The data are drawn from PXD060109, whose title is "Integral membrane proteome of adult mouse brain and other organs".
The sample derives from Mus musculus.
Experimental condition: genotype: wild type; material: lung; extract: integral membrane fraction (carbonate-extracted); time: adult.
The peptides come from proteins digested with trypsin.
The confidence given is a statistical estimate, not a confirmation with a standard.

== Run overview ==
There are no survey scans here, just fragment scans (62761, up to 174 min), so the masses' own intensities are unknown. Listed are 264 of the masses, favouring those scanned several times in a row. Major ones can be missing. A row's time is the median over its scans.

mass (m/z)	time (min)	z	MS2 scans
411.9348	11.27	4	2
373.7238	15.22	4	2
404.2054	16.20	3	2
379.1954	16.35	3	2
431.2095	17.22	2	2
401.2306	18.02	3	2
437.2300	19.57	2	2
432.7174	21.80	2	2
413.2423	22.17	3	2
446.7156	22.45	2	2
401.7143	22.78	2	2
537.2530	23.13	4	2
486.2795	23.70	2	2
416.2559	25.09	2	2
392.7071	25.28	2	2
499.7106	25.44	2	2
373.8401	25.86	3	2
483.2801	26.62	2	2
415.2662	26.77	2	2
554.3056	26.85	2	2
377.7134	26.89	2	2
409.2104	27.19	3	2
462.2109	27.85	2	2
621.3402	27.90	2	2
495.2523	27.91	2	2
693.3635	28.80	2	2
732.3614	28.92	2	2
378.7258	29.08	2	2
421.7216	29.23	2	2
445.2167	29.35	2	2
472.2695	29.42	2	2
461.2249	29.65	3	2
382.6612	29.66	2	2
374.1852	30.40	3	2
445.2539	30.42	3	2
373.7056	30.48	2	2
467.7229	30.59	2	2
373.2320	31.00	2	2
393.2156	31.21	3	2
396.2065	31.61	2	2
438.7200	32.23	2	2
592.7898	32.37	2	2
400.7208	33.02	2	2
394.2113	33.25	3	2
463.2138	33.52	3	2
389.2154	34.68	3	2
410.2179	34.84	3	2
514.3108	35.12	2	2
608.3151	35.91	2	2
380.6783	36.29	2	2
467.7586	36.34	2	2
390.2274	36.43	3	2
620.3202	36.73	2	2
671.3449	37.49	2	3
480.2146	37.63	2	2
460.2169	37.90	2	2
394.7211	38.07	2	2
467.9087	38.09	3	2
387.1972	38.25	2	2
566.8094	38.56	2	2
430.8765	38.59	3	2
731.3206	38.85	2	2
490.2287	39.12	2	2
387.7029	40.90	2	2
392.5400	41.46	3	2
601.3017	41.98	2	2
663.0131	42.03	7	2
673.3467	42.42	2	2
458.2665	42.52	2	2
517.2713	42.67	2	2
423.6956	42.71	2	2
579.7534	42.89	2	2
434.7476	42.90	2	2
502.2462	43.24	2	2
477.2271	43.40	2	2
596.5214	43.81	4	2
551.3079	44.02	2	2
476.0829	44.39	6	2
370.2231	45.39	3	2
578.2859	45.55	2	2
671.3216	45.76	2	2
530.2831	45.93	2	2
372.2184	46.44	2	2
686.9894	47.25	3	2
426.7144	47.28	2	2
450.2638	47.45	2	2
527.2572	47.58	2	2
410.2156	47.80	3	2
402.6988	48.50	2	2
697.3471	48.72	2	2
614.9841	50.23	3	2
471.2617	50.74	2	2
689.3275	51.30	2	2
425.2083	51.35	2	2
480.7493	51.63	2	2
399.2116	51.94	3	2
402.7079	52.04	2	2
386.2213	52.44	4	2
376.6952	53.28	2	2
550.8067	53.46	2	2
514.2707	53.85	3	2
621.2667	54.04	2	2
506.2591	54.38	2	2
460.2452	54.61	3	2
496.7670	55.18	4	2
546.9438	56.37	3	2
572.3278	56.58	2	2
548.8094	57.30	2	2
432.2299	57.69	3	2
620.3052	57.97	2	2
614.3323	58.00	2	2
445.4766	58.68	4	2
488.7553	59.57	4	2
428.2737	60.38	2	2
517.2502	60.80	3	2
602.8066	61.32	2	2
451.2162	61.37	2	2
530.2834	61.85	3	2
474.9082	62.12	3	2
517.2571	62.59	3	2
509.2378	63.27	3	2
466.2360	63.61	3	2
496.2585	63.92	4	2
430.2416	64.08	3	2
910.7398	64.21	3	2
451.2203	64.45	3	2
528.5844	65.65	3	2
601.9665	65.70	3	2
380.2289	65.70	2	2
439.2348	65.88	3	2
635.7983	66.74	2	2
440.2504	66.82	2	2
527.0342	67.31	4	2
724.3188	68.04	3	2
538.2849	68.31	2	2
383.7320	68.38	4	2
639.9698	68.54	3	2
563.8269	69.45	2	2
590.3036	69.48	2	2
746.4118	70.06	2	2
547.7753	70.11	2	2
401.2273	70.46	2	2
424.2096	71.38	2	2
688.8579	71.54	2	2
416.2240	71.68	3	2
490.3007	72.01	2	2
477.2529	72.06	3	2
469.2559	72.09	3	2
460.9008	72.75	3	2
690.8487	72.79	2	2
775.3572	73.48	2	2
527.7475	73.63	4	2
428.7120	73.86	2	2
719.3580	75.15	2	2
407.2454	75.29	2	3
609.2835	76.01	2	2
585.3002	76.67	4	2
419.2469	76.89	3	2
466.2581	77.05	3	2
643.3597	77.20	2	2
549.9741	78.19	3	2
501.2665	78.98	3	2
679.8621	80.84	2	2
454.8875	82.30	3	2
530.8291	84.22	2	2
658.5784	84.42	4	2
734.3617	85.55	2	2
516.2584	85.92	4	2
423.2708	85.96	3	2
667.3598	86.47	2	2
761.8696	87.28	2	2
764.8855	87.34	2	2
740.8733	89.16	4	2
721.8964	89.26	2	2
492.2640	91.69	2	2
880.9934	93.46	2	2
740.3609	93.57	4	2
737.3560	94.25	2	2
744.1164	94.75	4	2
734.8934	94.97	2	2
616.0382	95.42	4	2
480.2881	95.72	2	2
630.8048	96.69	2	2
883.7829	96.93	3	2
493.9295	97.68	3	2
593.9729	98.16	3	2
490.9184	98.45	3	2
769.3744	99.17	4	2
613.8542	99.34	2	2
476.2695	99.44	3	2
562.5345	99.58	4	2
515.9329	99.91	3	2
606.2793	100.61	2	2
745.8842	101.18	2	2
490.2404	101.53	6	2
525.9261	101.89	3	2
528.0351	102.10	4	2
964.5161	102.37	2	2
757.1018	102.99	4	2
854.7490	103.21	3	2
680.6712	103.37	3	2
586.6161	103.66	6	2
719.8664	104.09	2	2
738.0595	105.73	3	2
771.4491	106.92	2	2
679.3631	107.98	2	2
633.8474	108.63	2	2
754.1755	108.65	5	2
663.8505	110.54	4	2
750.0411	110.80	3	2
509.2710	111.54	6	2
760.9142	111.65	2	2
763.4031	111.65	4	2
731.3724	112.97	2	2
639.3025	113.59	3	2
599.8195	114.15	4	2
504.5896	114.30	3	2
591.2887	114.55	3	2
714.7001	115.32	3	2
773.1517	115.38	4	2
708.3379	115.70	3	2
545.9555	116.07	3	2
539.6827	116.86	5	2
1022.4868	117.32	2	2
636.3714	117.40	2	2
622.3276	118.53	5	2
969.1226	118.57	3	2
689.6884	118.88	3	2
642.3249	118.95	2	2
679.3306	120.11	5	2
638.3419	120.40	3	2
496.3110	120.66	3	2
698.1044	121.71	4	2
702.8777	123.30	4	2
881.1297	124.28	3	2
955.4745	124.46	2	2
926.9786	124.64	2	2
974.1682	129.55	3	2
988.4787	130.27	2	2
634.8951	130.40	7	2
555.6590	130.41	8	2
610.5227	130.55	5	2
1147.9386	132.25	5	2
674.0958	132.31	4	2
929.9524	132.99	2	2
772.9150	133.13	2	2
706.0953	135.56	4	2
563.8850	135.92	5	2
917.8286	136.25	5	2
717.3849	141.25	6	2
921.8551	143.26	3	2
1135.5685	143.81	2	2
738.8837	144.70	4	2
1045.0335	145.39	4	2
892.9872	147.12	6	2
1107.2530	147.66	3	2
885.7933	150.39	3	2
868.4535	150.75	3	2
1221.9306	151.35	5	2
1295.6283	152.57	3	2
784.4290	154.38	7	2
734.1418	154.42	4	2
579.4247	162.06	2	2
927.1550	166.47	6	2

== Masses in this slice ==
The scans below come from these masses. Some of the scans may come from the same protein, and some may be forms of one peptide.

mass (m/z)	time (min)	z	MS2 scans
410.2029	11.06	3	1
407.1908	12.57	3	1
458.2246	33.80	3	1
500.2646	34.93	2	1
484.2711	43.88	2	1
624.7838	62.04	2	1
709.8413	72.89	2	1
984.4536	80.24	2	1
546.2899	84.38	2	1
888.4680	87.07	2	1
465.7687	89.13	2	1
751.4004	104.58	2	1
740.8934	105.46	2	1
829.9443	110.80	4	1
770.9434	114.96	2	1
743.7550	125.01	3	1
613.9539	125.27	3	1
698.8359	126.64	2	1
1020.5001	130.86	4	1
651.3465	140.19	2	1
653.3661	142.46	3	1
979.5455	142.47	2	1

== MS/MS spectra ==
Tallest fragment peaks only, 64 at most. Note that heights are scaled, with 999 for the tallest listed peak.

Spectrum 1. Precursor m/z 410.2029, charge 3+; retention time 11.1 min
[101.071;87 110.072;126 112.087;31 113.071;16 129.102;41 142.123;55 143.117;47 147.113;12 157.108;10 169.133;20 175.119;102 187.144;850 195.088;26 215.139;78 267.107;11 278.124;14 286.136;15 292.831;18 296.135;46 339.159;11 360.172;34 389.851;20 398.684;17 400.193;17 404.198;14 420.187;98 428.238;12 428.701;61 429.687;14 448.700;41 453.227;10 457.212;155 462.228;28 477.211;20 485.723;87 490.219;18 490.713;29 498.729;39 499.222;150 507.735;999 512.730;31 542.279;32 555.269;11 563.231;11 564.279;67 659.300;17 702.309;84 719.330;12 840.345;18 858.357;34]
Annotated peaks:
* 110.072 = H immonium
* 112.087 = R-NH3 immonium
* 157.108 = y1-H2O
* 175.119 = y1
* 187.144 = a2
* 195.088 = int GH
* 215.139 = b2
* 278.124 = int TGH-H2O
* 296.135 = int TGH
* 360.172 = y5++
* 404.198 = prec-H2O+++
* 420.187 = y6-NH3++
* 428.238 = y3-NH3
* 428.701 = y6++
* 448.700 = y7-NH3++
* 457.212 = y7++
* 498.729 = y8-H2O++
* 499.222 = y8-NH3++
* 507.735 = y8++
* 542.279 = y4-NH3
* 555.269 = y9-H2O++
* 564.279 = y9++
* 702.309 = y5-NH3
* 719.330 = y5
Proposed peptides:
1. TITGHC[Carbamidomethyl]NNRR	99%
Source protein: Myeloperoxidase (Mpo, P11247)

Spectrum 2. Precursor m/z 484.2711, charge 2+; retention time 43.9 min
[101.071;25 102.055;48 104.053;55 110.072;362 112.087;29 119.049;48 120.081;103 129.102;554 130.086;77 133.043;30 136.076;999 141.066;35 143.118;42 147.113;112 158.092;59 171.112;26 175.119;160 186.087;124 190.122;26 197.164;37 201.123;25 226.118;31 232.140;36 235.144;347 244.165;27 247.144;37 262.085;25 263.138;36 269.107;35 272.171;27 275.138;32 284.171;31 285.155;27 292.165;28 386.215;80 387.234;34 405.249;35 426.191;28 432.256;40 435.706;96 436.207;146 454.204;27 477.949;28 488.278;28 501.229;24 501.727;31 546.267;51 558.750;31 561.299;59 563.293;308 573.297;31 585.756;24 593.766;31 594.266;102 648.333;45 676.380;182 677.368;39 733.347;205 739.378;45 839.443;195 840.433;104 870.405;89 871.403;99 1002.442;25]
Annotated peaks:
* 101.071 = Q immonium
* 112.087 = R-NH3 immonium
* 136.076 = Y immonium
* 158.092 = y1-NH3
* 175.119 = y1
* 275.138 = b2-NH3
* 292.165 = b2
* 405.249 = b3
* 546.267 = y4-NH3
* 563.293 = y4
* 676.380 = y5
* 839.443 = y6
Proposed peptides:
1. KYLPQYR	98%
Source protein: Myeloperoxidase (Mpo, P11247)
Probably co-isolated: YVANMHGDETVGR [z=3] - y2 232.140, b2 263.138, y4 432.256, y5 561.299, y7 733.347, y8 870.405

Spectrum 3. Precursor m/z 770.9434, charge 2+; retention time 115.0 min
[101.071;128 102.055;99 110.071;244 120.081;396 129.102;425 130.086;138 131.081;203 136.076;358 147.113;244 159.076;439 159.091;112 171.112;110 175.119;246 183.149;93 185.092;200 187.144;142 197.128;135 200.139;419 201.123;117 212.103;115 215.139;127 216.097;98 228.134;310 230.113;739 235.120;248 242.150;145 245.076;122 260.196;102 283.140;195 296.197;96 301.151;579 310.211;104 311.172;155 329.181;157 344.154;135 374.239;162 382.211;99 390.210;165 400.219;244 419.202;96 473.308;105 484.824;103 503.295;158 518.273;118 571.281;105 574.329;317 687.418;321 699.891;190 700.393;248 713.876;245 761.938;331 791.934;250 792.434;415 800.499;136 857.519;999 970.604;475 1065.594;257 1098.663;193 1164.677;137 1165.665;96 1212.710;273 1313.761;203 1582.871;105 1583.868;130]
Annotated peaks:
* 101.071 = Q immonium
* 175.119 = y1
* 200.139 = a2
* 228.134 = b2
* 311.172 = b3-H2O
* 329.181 = b3
* 344.154 = int TNQ
* 390.210 = y3
* 503.295 = y4
* 571.281 = b5
* 574.329 = y5
* 687.418 = y6
* 761.938 = prec-H2O++
* 800.499 = y7
* 857.519 = y8
* 970.604 = y9
* 1098.663 = y10
* 1212.710 = y11
* 1313.761 = y12
Proposed peptides:
1. NLTNQLGLLAINTR	99%
Source protein: Myeloperoxidase (Mpo, P11247)
Probably co-isolated: SAAAVLTIPSPHVTAAYSVVNLK [z=3] - y1 147.113, b2 159.076, b3 230.113, y2 260.196, b4 301.151, y3 374.239, b5 400.219, y4 473.308, y10 1065.594

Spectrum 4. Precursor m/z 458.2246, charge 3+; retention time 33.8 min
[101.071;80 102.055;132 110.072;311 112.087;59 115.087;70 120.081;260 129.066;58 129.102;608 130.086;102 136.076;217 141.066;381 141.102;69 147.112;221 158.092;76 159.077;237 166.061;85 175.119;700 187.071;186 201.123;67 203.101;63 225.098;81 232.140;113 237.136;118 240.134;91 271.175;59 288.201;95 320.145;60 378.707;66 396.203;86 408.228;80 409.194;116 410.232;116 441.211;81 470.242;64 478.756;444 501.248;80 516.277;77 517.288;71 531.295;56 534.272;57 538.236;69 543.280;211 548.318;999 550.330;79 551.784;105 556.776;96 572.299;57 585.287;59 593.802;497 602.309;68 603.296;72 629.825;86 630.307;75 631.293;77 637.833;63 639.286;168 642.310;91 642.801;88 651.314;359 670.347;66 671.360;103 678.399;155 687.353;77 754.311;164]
Annotated peaks:
* 102.055 = E immonium
* 110.072 = H immonium
* 112.087 = R-NH3 immonium
* 136.076 = Y immonium
* 158.092 = y1-NH3
* 159.077 = a2
* 175.119 = y1
* 187.071 = b2
* 271.175 = y2-NH3
* 288.201 = y2
* 396.203 = y9+++
* 409.194 = int HRD
* 410.232 = y6++
* 470.242 = y7-NH3++
* 478.756 = y7++
* 531.295 = y4-NH3
* 534.272 = y8-H2O++
* 538.236 = int EHRD
* 543.280 = y8++
* 548.318 = y4
* 585.287 = y9-NH3++
* 593.802 = y9++
* 642.310 = y10-H2O++
* 642.801 = y10-NH3++
* 651.314 = y10++
Proposed peptides:
1. ADTEHRDPYLR	99%
Source protein: Adenylate cyclase type 4 (Adcy4, Q91WF3)

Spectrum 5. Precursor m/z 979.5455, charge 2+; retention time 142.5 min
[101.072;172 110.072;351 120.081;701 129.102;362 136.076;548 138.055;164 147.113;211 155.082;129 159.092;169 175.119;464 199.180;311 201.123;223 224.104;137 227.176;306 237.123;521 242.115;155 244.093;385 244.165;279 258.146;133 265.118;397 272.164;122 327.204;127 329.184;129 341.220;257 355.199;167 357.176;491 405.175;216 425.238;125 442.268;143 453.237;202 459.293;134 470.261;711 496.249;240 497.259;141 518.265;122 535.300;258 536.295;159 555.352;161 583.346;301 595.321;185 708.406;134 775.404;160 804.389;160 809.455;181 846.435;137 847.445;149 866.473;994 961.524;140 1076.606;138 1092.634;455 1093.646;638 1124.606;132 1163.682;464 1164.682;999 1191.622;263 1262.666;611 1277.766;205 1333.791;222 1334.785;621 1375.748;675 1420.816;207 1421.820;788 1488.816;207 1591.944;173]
Annotated peaks:
* 120.081 = F immonium
* 129.102 = y1-H2O
* 147.113 = y1
* 199.180 = a2
* 227.176 = b2
* 244.165 = y2
* 341.220 = b3
* 357.176 = int LNE
* 442.268 = y4-NH3
* 453.237 = b4-NH3
* 459.293 = y4
* 470.261 = b4
* 555.352 = y5-NH3
* 583.346 = b5
* 809.455 = y14++
* 866.473 = y15++
* 1076.606 = y9
* 1191.622 = y10
* 1262.666 = y11
* 1375.748 = y12
* 1488.816 = y13
Proposed peptides:
1. LLNEIIADFDELLSKPK	99%
Source protein: Adenylate cyclase type 4 (Adcy4, Q91WF3)

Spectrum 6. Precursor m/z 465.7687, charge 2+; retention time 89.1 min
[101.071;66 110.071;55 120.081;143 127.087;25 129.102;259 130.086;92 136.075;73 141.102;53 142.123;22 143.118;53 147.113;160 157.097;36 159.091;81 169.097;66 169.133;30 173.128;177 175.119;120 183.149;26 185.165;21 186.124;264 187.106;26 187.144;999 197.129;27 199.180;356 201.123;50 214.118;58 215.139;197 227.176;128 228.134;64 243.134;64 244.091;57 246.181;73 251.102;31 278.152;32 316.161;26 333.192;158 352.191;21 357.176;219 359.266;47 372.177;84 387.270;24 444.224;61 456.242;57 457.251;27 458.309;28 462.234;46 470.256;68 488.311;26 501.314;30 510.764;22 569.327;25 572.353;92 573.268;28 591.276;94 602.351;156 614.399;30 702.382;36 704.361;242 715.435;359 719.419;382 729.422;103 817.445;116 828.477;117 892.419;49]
Annotated peaks:
* 129.102 = y1-H2O
* 130.086 = y1-NH3
* 147.113 = y1
* 159.091 = W immonium
* 199.180 = a2
* 227.176 = b2
* 333.192 = y2
* 372.177 = int IEE
* 444.224 = y3-H2O
* 457.251 = prec-NH3++
* 462.234 = y3
* 573.268 = y4-H2O
* 591.276 = y4
* 704.361 = y5
* 817.445 = y6
Proposed peptides:
1. ILIEEWK	90%
Source protein: Glucosidase 2 subunit beta (Prkcsh, O08795)

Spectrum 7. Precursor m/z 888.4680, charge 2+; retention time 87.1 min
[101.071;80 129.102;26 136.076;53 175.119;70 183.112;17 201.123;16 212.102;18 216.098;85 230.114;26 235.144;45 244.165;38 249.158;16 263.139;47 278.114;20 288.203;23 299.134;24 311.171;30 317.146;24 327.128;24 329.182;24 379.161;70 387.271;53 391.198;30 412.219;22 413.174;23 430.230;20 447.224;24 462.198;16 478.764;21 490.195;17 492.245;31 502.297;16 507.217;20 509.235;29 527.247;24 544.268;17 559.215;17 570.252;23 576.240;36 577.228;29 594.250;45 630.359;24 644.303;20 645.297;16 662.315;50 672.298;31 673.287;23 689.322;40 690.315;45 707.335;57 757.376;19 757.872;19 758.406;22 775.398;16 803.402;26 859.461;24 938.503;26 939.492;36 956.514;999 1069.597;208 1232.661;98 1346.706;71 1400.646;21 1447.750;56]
Annotated peaks:
* 101.071 = Q immonium
* 136.076 = Y immonium
* 175.119 = y1
* 183.112 = b2-H2O
* 201.123 = b2
* 212.102 = int QT-H2O
* 216.098 = int SQ
* 230.114 = int QT
* 278.114 = int NY
* 288.203 = y2
* 299.134 = int SQT-H2O
* 311.171 = b3-H2O
* 317.146 = int SQT
* 329.182 = b3
* 379.161 = int TNY
* 387.271 = y3
* 391.198 = int NYI
* 412.219 = b4-H2O
* 430.230 = b4
* 478.764 = y8++
* 492.245 = int TNYI
* 502.297 = y4
* 507.217 = int QTNY
* 527.247 = b5-NH3
* 544.268 = b5
* 570.252 = int PTQQD
* 630.359 = y5
* 689.322 = b6-H2O
* 690.315 = b6-NH3
* 707.335 = b6
* 859.461 = y7
* 938.503 = y8-H2O
* 939.492 = y8-NH3
* 956.514 = y8
* 1069.597 = y9
* 1232.661 = y10
* 1346.706 = y11
* 1447.750 = y12
Proposed peptides:
1. ISQTNYIPTQQDVLR	99%
Source protein: Guanine nucleotide-binding protein G(i) subunit alpha-3 (Gnai3, Q9DC51)

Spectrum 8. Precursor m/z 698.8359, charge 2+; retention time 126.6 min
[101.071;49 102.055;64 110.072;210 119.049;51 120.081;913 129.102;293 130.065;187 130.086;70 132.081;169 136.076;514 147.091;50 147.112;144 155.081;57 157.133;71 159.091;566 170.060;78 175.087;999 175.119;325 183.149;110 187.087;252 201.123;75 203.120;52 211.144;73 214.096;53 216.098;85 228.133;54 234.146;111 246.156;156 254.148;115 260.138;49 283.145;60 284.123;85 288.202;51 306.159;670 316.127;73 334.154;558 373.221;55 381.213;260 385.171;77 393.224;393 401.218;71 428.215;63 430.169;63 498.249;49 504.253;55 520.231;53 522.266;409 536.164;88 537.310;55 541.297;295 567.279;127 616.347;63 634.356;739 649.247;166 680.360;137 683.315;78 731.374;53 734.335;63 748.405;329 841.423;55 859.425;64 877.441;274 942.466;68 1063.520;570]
Annotated peaks:
* 102.055 = E immonium
* 120.081 = F immonium
* 129.102 = y1-H2O
* 130.086 = y1-NH3
* 147.112 = y1
* 155.081 = int PG
* 159.091 = W immonium
* 234.146 = y2
* 254.148 = int PGV
* 306.159 = a2
* 316.127 = int WE
* 334.154 = b2
* 381.213 = y3
* 401.218 = int PGVF
* 430.169 = int WEN
* 520.231 = b3
* 537.310 = y5
* 616.347 = y6-H2O
* 634.356 = y6
* 731.374 = y7-NH3
* 748.405 = y7
* 859.425 = y8-H2O
* 877.441 = y8
* 1063.520 = y9
Proposed peptides:
1. FWWENPGVFSK	99%
Source protein: Myeloperoxidase (Mpo, P11247)

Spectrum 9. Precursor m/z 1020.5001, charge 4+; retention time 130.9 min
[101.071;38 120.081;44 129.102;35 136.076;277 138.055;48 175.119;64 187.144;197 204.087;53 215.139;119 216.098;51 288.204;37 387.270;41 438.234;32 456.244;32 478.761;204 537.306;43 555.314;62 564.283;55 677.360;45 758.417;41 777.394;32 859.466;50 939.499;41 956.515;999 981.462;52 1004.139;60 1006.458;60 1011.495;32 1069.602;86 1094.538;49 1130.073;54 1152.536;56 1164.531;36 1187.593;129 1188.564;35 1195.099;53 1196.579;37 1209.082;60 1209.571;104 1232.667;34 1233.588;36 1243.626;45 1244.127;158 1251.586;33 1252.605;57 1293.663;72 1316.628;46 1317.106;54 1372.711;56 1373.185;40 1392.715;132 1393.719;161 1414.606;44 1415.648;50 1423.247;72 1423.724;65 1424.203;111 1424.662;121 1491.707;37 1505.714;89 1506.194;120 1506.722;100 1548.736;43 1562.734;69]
Compared with scan 7, the neutral mass is about 2303.05 Da heavier. Recurring here: that scan's y1, y2, y3, y7, y8, y8++, y9 and y10.
Annotated peaks:
* 101.071 = Q immonium
* 136.076 = Y immonium
* 175.119 = y1
* 216.098 = int SQ
* 288.204 = y2
* 387.270 = y3
* 456.244 = int LNDL
* 478.761 = y8++
* 758.417 = y6
* 777.394 = b6
* 859.466 = y7
* 939.499 = y8-NH3
* 956.515 = y8
* 1004.139 = b25+++
* 1006.458 = b8
* 1069.602 = y9
* 1152.536 = b19++
* 1164.531 = b10
* 1195.099 = y20++
* 1209.082 = b20++
* 1232.667 = y10
* 1252.605 = b21++
* 1316.628 = b22++
* 1414.606 = b12
* 1415.648 = b24-NH3++
* 1505.714 = b25++
Proposed peptides:
1. SREYQLNDSASYYLNDLDRISQTNYIPTQQDVLR	99%
Source protein: Guanine nucleotide-binding protein G(i) subunit alpha-3 (Gnai3, Q9DC51)

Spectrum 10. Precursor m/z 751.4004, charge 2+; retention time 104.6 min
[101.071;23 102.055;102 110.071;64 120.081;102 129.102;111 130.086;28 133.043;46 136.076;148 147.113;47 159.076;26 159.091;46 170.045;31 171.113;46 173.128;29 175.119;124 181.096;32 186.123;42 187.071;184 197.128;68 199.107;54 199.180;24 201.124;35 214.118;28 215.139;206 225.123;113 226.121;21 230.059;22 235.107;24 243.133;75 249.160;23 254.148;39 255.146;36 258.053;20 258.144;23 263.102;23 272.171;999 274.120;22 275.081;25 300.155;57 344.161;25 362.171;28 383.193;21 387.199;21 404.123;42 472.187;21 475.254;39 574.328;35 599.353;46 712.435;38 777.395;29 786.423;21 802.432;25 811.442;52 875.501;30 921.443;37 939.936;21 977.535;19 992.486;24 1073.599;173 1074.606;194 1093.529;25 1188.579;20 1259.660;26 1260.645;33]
Annotated peaks:
* 102.055 = a1
* 136.076 = Y immonium
* 159.076 = int GE-CO
* 171.113 = int LG
* 175.119 = y1
* 181.096 = int PT-H2O
* 187.071 = int GE
* 199.107 = int PT
* 215.139 = a2
* 225.123 = b2-H2O
* 243.133 = b2
* 255.146 = y2-NH3
* 272.171 = y2
* 300.155 = b3
* 344.161 = int PTY-H2O
* 362.171 = int PTY
* 387.199 = y3
* 475.254 = int PTYL
* 574.328 = int PTYLV
* 599.353 = y5
* 712.435 = y6
* 875.501 = y7
* 1073.599 = y9
* 1074.606 = y9 isotope
* 1259.660 = y11
Proposed peptides:
1. ELGEPTYLVIDPR	99%
Source protein: Adenylate cyclase type 4 (Adcy4, Q91WF3)

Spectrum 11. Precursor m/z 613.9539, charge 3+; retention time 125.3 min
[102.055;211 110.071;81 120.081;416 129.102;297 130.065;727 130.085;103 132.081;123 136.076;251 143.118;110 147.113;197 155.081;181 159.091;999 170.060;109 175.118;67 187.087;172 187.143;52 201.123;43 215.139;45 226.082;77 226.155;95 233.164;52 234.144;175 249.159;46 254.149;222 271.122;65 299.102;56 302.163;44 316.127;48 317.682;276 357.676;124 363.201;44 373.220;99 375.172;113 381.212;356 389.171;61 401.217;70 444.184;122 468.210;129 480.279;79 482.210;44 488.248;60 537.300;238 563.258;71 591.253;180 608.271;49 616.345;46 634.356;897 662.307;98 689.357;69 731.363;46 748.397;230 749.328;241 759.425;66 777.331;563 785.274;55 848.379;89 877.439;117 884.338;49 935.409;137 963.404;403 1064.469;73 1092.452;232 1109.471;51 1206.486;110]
Compared with scan 8, this peptide measures about 443.18 Da heavier. The peaks in common include scan 8's y1, y2, y3, y5, y6, y7 and y8. Shifted by that mass: that scan's b2 to 777.331 (b6 here), b3 to 963.404 (b7 here).
Annotated peaks:
* 102.055 = E immonium
* 120.081 = F immonium
* 129.102 = y1-H2O
* 130.085 = y1-NH3
* 147.113 = y1
* 155.081 = int PG
* 159.091 = W immonium
* 234.144 = y2
* 254.149 = int PGV
* 316.127 = int WE
* 317.682 = y6++
* 363.201 = y3-H2O
* 381.212 = y3
* 389.171 = b6++
* 401.217 = int PGVF
* 444.184 = b4
* 480.279 = y4
* 482.210 = b7++
* 488.248 = int PGVFS
* 537.300 = y5
* 563.258 = a5
* 591.253 = b5
* 608.271 = prec-NH3+++
* 616.345 = y6-H2O
* 634.356 = y6
* 731.363 = y7-NH3
* 748.397 = y7
* 777.331 = b6
* 877.439 = y8
* 935.409 = a7
* 963.404 = b7
* 1092.452 = b8
* 1206.486 = b9
Proposed peptides:
1. DGDRFWWENPGVFSK	99%
Source protein: Myeloperoxidase (Mpo, P11247)

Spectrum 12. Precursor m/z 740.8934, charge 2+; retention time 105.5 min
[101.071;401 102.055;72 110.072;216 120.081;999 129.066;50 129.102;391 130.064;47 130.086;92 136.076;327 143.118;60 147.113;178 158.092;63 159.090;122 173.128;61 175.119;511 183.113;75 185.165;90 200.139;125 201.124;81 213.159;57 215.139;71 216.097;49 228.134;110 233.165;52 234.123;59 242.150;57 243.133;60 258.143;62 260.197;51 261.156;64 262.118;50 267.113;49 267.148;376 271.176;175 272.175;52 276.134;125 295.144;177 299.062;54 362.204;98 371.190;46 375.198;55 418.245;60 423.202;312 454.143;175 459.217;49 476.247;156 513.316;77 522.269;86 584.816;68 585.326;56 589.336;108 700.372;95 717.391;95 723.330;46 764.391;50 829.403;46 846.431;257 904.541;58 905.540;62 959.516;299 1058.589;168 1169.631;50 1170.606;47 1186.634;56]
Annotated peaks:
* 101.071 = Q immonium
* 102.055 = E immonium
* 120.081 = F immonium
* 129.102 = y1-H2O
* 130.086 = y1-NH3
* 147.113 = y1
* 185.165 = int VI-CO
* 200.139 = int QV-CO
* 213.159 = int VI
* 215.139 = int IE-CO
* 216.097 = int SQ
* 228.134 = int QV
* 242.150 = int QL
* 243.133 = int IE
* 258.143 = y2-NH3
* 267.148 = a2
* 276.134 = int FQ
* 295.144 = b2
* 362.204 = y3
* 371.190 = int IEQ
* 423.202 = b3
* 459.217 = y4-NH3
* 476.247 = y4
* 522.269 = b4
* 584.816 = y10-H2O++
* 589.336 = y5
* 700.372 = y6-NH3
* 717.391 = y6
* 764.391 = b6
* 829.403 = y7-NH3
* 846.431 = y7
* 959.516 = y8
* 1058.589 = y9
* 1169.631 = y10-NH3
* 1186.634 = y10
Proposed peptides:
1. FFQVIEQLNSQK	99%
Source protein: Adenylate cyclase type 4 (Adcy4, Q91WF3)

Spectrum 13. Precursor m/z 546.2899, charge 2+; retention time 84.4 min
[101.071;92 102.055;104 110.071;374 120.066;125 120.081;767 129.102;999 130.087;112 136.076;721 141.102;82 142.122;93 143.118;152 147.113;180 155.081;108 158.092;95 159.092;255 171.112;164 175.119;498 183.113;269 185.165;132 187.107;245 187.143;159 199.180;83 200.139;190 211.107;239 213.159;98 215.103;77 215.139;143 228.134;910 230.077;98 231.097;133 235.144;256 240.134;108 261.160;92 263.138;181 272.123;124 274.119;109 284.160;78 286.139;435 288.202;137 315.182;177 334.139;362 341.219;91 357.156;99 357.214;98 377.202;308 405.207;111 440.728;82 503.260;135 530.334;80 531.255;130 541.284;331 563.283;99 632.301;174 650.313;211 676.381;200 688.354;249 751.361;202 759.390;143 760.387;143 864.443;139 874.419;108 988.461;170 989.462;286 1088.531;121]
Annotated peaks:
* 102.055 = y1-H2O
* 120.066 = y1
* 159.092 = W immonium
* 200.139 = a2
* 211.107 = b2-NH3
* 228.134 = b2
* 231.097 = y2-H2O
* 341.219 = b3
* 377.202 = y3
* 503.260 = int TSWK
* 531.255 = int SWKE
* 563.283 = y4
* 632.301 = y5-H2O
* 650.313 = y5
* 751.361 = y6
* 864.443 = y7
Proposed peptides:
1. LNLTSWKET	99%
Source protein: Myeloperoxidase (Mpo, P11247)
Probably co-isolated: LGDVYVNDAFGTAHR [z=3] - b2 171.112, y1 175.119, b3 286.139, y5 541.284, y6 688.354, y7 759.390, y8 874.419, y9 988.461

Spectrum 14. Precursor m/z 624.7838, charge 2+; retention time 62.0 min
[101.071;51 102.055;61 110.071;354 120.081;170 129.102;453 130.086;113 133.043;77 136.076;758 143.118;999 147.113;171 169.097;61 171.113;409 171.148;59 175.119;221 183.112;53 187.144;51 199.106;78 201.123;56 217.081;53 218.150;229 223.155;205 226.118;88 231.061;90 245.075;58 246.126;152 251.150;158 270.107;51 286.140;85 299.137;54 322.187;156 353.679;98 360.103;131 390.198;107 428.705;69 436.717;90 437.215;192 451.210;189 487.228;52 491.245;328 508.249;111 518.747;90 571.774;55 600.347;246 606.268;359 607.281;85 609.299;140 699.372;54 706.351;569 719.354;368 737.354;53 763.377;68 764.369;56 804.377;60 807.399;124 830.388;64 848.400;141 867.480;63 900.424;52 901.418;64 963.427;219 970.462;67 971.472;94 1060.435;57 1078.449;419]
Annotated peaks:
* 102.055 = E immonium
* 129.102 = y1-H2O
* 130.086 = y1-NH3
* 143.118 = a2
* 147.113 = y1
* 171.113 = b2
* 201.123 = y2-NH3
* 218.150 = y2
* 286.140 = b3
* 360.103 = int DDE
* 390.198 = y4
* 491.245 = y5
* 606.268 = y6
* 719.354 = y7
* 830.388 = y8-H2O
* 848.400 = y8
* 963.427 = y9
* 1060.435 = y10-H2O
* 1078.449 = y10
Proposed peptides:
1. GLDDELDTGDAK	99%
Source protein: Adenylate cyclase type 4 (Adcy4, Q91WF3)
Probably co-isolated: HIKENDYYTPTGEFR [z=3] - y1 175.119, b2 251.150, y2 322.187, y4 508.249, y5 609.299, y6 706.351, b6 737.354, y7 807.399, b7 900.424, y8 970.462

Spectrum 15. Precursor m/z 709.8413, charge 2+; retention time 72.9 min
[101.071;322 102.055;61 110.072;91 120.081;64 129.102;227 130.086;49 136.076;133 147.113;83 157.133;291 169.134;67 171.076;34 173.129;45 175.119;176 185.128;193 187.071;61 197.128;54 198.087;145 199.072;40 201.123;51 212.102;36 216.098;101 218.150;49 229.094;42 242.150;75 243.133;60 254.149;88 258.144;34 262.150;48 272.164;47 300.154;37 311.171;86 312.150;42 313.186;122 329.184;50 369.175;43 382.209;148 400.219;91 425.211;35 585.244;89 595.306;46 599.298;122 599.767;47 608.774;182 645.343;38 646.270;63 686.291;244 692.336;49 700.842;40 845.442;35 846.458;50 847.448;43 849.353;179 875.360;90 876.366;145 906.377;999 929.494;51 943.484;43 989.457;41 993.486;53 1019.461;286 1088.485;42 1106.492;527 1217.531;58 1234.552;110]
Annotated peaks:
* 101.071 = Q immonium
* 136.076 = Y immonium
* 157.133 = a2
* 173.129 = int SL-CO
* 175.119 = y1
* 185.128 = b2
* 198.087 = int QS-H2O
* 201.123 = int SL
* 216.098 = int QS
* 242.150 = int LQ
* 258.144 = int SLG
* 262.150 = y2
* 311.171 = int LQS-H2O
* 313.186 = b3
* 329.184 = int LQS
* 382.209 = b4-H2O
* 400.219 = b4
* 425.211 = y3
* 585.244 = y4
* 608.774 = y10-H2O++
* 686.291 = y5
* 849.353 = y6
* 906.377 = y7
* 1019.461 = y8
* 1088.485 = y9-H2O
* 1106.492 = y9
* 1217.531 = y10-NH3
* 1234.552 = y10
Proposed peptides:
1. ALQSLGYTC[Carbamidomethyl]YSR	99%
Source protein: Adenylate cyclase type 4 (Adcy4, Q91WF3)

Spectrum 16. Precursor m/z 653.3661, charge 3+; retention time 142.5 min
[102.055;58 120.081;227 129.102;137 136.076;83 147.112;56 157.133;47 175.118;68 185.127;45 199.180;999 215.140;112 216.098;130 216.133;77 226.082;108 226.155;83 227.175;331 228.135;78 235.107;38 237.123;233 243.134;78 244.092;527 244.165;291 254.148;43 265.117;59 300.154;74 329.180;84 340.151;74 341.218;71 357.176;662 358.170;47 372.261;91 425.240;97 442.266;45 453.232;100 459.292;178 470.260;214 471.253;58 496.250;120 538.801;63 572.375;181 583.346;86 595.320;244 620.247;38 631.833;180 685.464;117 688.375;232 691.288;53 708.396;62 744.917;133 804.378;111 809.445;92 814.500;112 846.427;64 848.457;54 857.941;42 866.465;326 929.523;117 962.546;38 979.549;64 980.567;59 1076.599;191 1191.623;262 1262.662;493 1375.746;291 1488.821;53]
The same neutral mass as scan 5, in a different charge state and at about the same time. Recurring here: that scan's y4, y9, y10, y11, y12, y13, y14++ and y15++.
Annotated peaks:
* 102.055 = E immonium
* 120.081 = F immonium
* 129.102 = y1-H2O
* 147.112 = y1
* 157.133 = int IA-CO
* 185.127 = int IA
* 199.180 = a2
* 215.140 = int EI-CO
* 216.098 = int NE-CO
* 216.133 = int SK
* 226.082 = int NE-H2O
* 226.155 = y2-H2O
* 227.175 = b2
* 228.135 = int LN
* 243.134 = int EI
* 244.092 = int NE
* 244.165 = y2
* 300.154 = int IAD
* 341.218 = b3
* 357.176 = int LNE
* 372.261 = y3
* 442.266 = y4-NH3
* 453.232 = b4-NH3
* 459.292 = y4
* 470.260 = b4
* 538.801 = y9++
* 572.375 = y5
* 583.346 = b5
* 631.833 = y11++
* 685.464 = y6
* 688.375 = y12++
* 744.917 = y13++
* 809.445 = y14++
* 814.500 = y7
* 857.941 = y15-NH3++
* 866.465 = y15++
* 929.523 = y8
* 979.549 = prec++
* 1076.599 = y9
* 1191.623 = y10
* 1262.662 = y11
* 1375.746 = y12
* 1488.821 = y13
Proposed peptides:
1. LLNEIIADFDELLSKPK	99%
Source protein: Adenylate cyclase type 4 (Adcy4, Q91WF3)

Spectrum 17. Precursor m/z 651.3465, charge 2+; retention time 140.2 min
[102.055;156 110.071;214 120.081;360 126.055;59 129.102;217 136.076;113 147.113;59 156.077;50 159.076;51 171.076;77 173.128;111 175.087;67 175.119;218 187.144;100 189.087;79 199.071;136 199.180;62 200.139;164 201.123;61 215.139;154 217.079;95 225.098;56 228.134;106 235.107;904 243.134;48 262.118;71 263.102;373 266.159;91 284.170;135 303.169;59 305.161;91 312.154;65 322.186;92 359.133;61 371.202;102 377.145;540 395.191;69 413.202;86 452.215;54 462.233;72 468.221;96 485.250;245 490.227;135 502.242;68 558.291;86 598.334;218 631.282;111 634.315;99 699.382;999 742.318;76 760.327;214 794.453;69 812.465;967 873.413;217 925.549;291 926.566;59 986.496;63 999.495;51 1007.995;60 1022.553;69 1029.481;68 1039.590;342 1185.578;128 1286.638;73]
Annotated peaks:
* 120.081 = F immonium
* 136.076 = Y immonium
* 175.119 = y1
* 187.144 = int LT-CO
* 200.139 = int NL-CO
* 215.139 = int LT
* 228.134 = int NL
* 235.107 = a2
* 262.118 = int FN
* 263.102 = b2
* 305.161 = y2-NH3
* 322.186 = y2
* 359.133 = b3-H2O
* 377.145 = b3
* 462.233 = a4
* 468.221 = y3-NH3
* 485.250 = y3
* 490.227 = b4
* 598.334 = y4
* 699.382 = y5
* 794.453 = y6-H2O
* 812.465 = y6
* 925.549 = y7
* 1039.590 = y8
Proposed peptides:
1. DFNLLTLYFR	99%
Source protein: Adenylate cyclase type 4 (Adcy4, Q91WF3)
Probably co-isolated: ESLTGVDVLREEASEILEEMSHK [z=4] - y1 147.113, y2 284.170, y3 371.202, y4 502.242, y5 631.282, y6 760.327, y7 873.413, y8 986.496

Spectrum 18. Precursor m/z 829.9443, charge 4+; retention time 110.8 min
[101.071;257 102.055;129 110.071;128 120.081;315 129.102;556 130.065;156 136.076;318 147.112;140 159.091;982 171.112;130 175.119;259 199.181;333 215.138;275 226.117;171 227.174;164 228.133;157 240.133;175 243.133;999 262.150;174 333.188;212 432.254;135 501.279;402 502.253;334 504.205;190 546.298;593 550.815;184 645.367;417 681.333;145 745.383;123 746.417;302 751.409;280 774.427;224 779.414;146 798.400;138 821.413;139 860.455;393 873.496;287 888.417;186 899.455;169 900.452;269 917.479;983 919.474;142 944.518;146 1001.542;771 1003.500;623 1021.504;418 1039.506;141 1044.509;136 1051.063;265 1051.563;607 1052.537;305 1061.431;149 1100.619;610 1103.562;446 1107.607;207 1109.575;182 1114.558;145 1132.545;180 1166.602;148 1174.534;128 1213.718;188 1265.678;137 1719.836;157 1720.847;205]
Annotated peaks:
* 101.071 = Q immonium
* 110.071 = H immonium
* 129.102 = a2
* 136.076 = Y immonium
* 159.091 = W immonium
* 171.112 = int GL
* 175.119 = y1
* 226.117 = int PQ
* 228.133 = int LN
* 262.150 = y2
* 333.188 = y3
* 432.254 = y4
* 501.279 = b11++
* 504.205 = int PQYD
* 546.298 = y5
* 550.815 = b12++
* 645.367 = y6
* 746.417 = y7
* 774.427 = b8
* 860.455 = y8
* 873.496 = b9
* 899.455 = y9-H2O
* 900.452 = y9-NH3
* 917.479 = y9
* 944.518 = b10
* 1001.542 = b11
* 1051.063 = b21++
* 1051.563 = b21++ isotope
* 1052.537 = y19++
* 1100.619 = b12
* 1103.562 = y10
* 1107.607 = b22++
* 1213.718 = b13
* 1719.836 = y15
* 1720.847 = y15 isotope
Proposed peptides:
1. VGLNHGPVVAGVIGAQKPQYDIWGNTVNVASR	99%
Source protein: Adenylate cyclase type 4 (Adcy4, Q91WF3)

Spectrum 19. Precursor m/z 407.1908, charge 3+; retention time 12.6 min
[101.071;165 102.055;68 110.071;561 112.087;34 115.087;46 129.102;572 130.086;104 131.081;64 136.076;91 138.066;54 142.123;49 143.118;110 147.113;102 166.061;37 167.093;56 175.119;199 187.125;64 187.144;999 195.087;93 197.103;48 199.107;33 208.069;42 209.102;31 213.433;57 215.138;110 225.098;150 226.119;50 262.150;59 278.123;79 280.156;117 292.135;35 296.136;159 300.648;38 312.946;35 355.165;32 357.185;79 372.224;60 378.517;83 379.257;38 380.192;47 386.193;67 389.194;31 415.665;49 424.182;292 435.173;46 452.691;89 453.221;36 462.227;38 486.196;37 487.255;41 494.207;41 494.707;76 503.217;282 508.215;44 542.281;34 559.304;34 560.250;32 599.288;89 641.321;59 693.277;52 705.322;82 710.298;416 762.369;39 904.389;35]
Compared with scan 1, the neutral mass is about 9.04 Da lighter. The peaks in common include scan 1's b2 and y1. Moved by the same mass, divided by the ion's charge: scan 1's y5 to 710.298, y6++ to 424.182, y7++ to 452.691, y8++ to 503.217.
Annotated peaks:
* 110.071 = H immonium
* 112.087 = R-NH3 immonium
* 167.093 = int GH-CO
* 175.119 = y1
* 187.144 = a2
* 195.087 = int GH
* 215.138 = b2
* 278.123 = int TGH-H2O
* 280.156 = y4++
* 296.136 = int TGH
* 415.665 = y6-NH3++
* 424.182 = y6++
* 452.691 = y7++
* 494.207 = y8-H2O++
* 494.707 = y8-NH3++
* 503.217 = y8++
* 542.281 = y4-NH3
* 559.304 = y4
* 693.277 = y5-NH3
* 710.298 = y5
Proposed peptides:
1. TITGHC[Trioxidation]NNRR	90%
Source protein: Myeloperoxidase (Mpo, P11247)

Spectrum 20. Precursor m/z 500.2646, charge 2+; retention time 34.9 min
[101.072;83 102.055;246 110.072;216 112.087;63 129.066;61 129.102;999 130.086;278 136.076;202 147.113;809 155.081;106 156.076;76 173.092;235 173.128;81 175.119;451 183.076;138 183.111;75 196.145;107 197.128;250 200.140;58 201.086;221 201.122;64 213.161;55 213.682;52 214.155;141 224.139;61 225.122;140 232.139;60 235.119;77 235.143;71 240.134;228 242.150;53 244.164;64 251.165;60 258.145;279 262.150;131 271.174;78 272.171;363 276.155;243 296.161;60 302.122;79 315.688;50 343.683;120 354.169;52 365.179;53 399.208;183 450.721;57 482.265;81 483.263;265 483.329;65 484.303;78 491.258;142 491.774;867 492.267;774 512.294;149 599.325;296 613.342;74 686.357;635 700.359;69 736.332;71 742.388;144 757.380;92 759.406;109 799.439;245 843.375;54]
Annotated peaks:
* 102.055 = a1
* 110.072 = H immonium
* 112.087 = R-NH3 immonium
* 173.092 = a2
* 175.119 = y1
* 183.076 = b2-H2O
* 201.086 = b2
* 262.150 = y2
* 296.161 = b3-H2O
* 343.683 = y6++
* 399.208 = y3
* 491.258 = prec-H2O++
* 512.294 = y4
* 599.325 = y5
* 686.357 = y6
* 799.439 = y7
Proposed peptides:
1. EALSSLHSR	99%
Source protein: Adenylate cyclase type 4 (Adcy4, Q91WF3)

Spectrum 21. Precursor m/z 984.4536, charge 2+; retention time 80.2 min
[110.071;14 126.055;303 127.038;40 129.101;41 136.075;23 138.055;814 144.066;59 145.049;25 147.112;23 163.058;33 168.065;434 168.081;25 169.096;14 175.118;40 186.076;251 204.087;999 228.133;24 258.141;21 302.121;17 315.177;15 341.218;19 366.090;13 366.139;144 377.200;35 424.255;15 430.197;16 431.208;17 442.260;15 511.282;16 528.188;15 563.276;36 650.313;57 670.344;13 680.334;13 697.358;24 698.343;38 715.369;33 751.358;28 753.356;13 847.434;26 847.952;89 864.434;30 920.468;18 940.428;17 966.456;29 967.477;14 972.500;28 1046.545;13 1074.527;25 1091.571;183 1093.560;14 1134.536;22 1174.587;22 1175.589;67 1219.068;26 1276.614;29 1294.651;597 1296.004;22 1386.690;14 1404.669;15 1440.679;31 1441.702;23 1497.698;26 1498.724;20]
Annotated peaks:
* 138.055 = oxonium HexNAc fragment
* 144.066 = oxonium HexNAc fragment
* 168.065 = oxonium HexNAc-2H2O
* 186.076 = oxonium HexNAc-H2O
* 204.087 = oxonium HexNAc
* 228.133 = b2
* 258.141 = int KE
* 315.177 = int WK
* 341.218 = b3
* 366.139 = oxonium HexHexNAc
* 377.200 = y3
* 424.255 = b4-H2O
* 442.260 = b4
* 511.282 = b5-H2O
* 528.188 = oxonium Hex2HexNAc
* 563.276 = y4
* 650.313 = y5
* 697.358 = b6-H2O
* 698.343 = b6-NH3
* 715.369 = b6
* 751.358 = y6
* 864.434 = y7
* 972.500 = b8
* 1091.571 = Y0
* 1294.651 = Y1
Proposed peptides:
1. LNLTSWKET plus an N-glycan near 876 Da; its composition is open	90%
Source protein: Myeloperoxidase (Mpo, P11247)

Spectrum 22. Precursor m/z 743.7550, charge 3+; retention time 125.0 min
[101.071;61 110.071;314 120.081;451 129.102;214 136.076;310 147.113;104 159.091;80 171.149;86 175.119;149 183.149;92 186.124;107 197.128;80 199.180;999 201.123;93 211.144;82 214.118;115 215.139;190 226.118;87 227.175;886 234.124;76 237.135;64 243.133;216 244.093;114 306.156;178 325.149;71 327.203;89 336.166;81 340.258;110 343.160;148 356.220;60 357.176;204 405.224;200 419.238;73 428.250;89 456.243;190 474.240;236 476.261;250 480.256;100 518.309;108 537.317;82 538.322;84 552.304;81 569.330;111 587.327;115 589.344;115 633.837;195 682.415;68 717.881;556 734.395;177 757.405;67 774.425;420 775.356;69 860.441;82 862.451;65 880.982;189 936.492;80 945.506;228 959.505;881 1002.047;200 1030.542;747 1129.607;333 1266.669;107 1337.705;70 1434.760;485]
Annotated peaks:
* 101.071 = Q immonium
* 110.071 = H immonium
* 120.081 = F immonium
* 175.119 = y1
* 183.149 = int LP-CO
* 186.124 = int NV-CO
* 199.180 = a2
* 211.144 = int LP
* 214.118 = int NV
* 215.139 = int LE-CO
* 226.118 = int PQ
* 227.175 = b2
* 237.135 = int HV
* 243.133 = int LE
* 244.093 = int EN
* 306.156 = int PAH
* 325.149 = int ENV-H2O
* 327.203 = int NVL
* 340.258 = b3
* 343.160 = int ENV
* 356.220 = int LLE
* 357.176 = int LEN
* 405.224 = int PAHV
* 419.238 = int LPAH
* 456.243 = int LENV
* 474.240 = y4
* 476.261 = int PAHVA
* 480.256 = y8++
* 587.327 = y5
* 633.837 = y11++
* 682.415 = b6
* 717.881 = y13++
* 734.395 = y6
* 774.425 = y14++
* 862.451 = y7
* 880.982 = y16++
* 936.492 = y17-H2O++
* 945.506 = y17++
* 959.505 = y8
* 1002.047 = y18++
* 1030.542 = y9
* 1129.607 = y10
* 1266.669 = y11
* 1337.705 = y12
* 1434.760 = y13
Proposed peptides:
1. LLLENVLPAHVAPQFIGQNR	99%
Source protein: Adenylate cyclase type 4 (Adcy4, Q91WF3)

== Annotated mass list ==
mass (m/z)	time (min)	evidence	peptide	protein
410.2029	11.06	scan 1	TITGHC[Carbamidomethyl]NNRR	Mpo
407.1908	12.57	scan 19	TITGHC[Trioxidation]NNRR	Mpo
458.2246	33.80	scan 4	ADTEHRDPYLR	Adcy4
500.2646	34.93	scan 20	EALSSLHSR	Adcy4
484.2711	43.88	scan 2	KYLPQYR	Mpo
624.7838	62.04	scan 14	GLDDELDTGDAK	Adcy4
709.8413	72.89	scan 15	ALQSLGYTC[Carbamidomethyl]YSR	Adcy4
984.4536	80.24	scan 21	LNLTSWKET, glycosylated (about 876 Da of glycan, composition uncertain)	Mpo
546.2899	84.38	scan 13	LNLTSWKET	Mpo
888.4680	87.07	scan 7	ISQTNYIPTQQDVLR	Gnai3
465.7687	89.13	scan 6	ILIEEWK	Prkcsh
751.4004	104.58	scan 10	ELGEPTYLVIDPR	Adcy4
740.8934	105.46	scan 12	FFQVIEQLNSQK	Adcy4
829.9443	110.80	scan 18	VGLNHGPVVAGVIGAQKPQYDIWGNTVNVASR	Adcy4
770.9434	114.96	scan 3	NLTNQLGLLAINTR	Mpo
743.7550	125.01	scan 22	LLLENVLPAHVAPQFIGQNR	Adcy4
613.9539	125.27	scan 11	DGDRFWWENPGVFSK	Mpo
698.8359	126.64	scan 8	FWWENPGVFSK	Mpo
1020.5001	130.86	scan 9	SREYQLNDSASYYLNDLDRISQTNYIPTQQDVLR	Gnai3
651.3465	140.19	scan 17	DFNLLTLYFR	Adcy4
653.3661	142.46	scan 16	LLNEIIADFDELLSKPK	Adcy4
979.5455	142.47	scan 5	LLNEIIADFDELLSKPK	Adcy4

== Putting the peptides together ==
- Scans 1, 2, 3, 8, 11, 13, 19 and 21: 6 peptides of Myeloperoxidase (Mpo, P11247). These scans cover residues 149-158, 329-342, 448-454, 648-662 and 710-718 of its 718 residues.
- Scans 4, 5, 10, 12, 14, 15, 16, 17, 18, 20 and 22: 10 peptides of Adenylate cyclase type 4 (Adcy4, Q91WF3). These scans cover residues 205-213, 427-450, 526-549, 556-565, 842-861, 903-919, 987-1018 and 1037-1048 of its 1077 residues.
- Scans 7 and 9: 2 peptides of Guanine nucleotide-binding protein G(i) subunit alpha-3 (Gnai3, Q9DC51). These scans cover residues 143-176 of its 354 residues.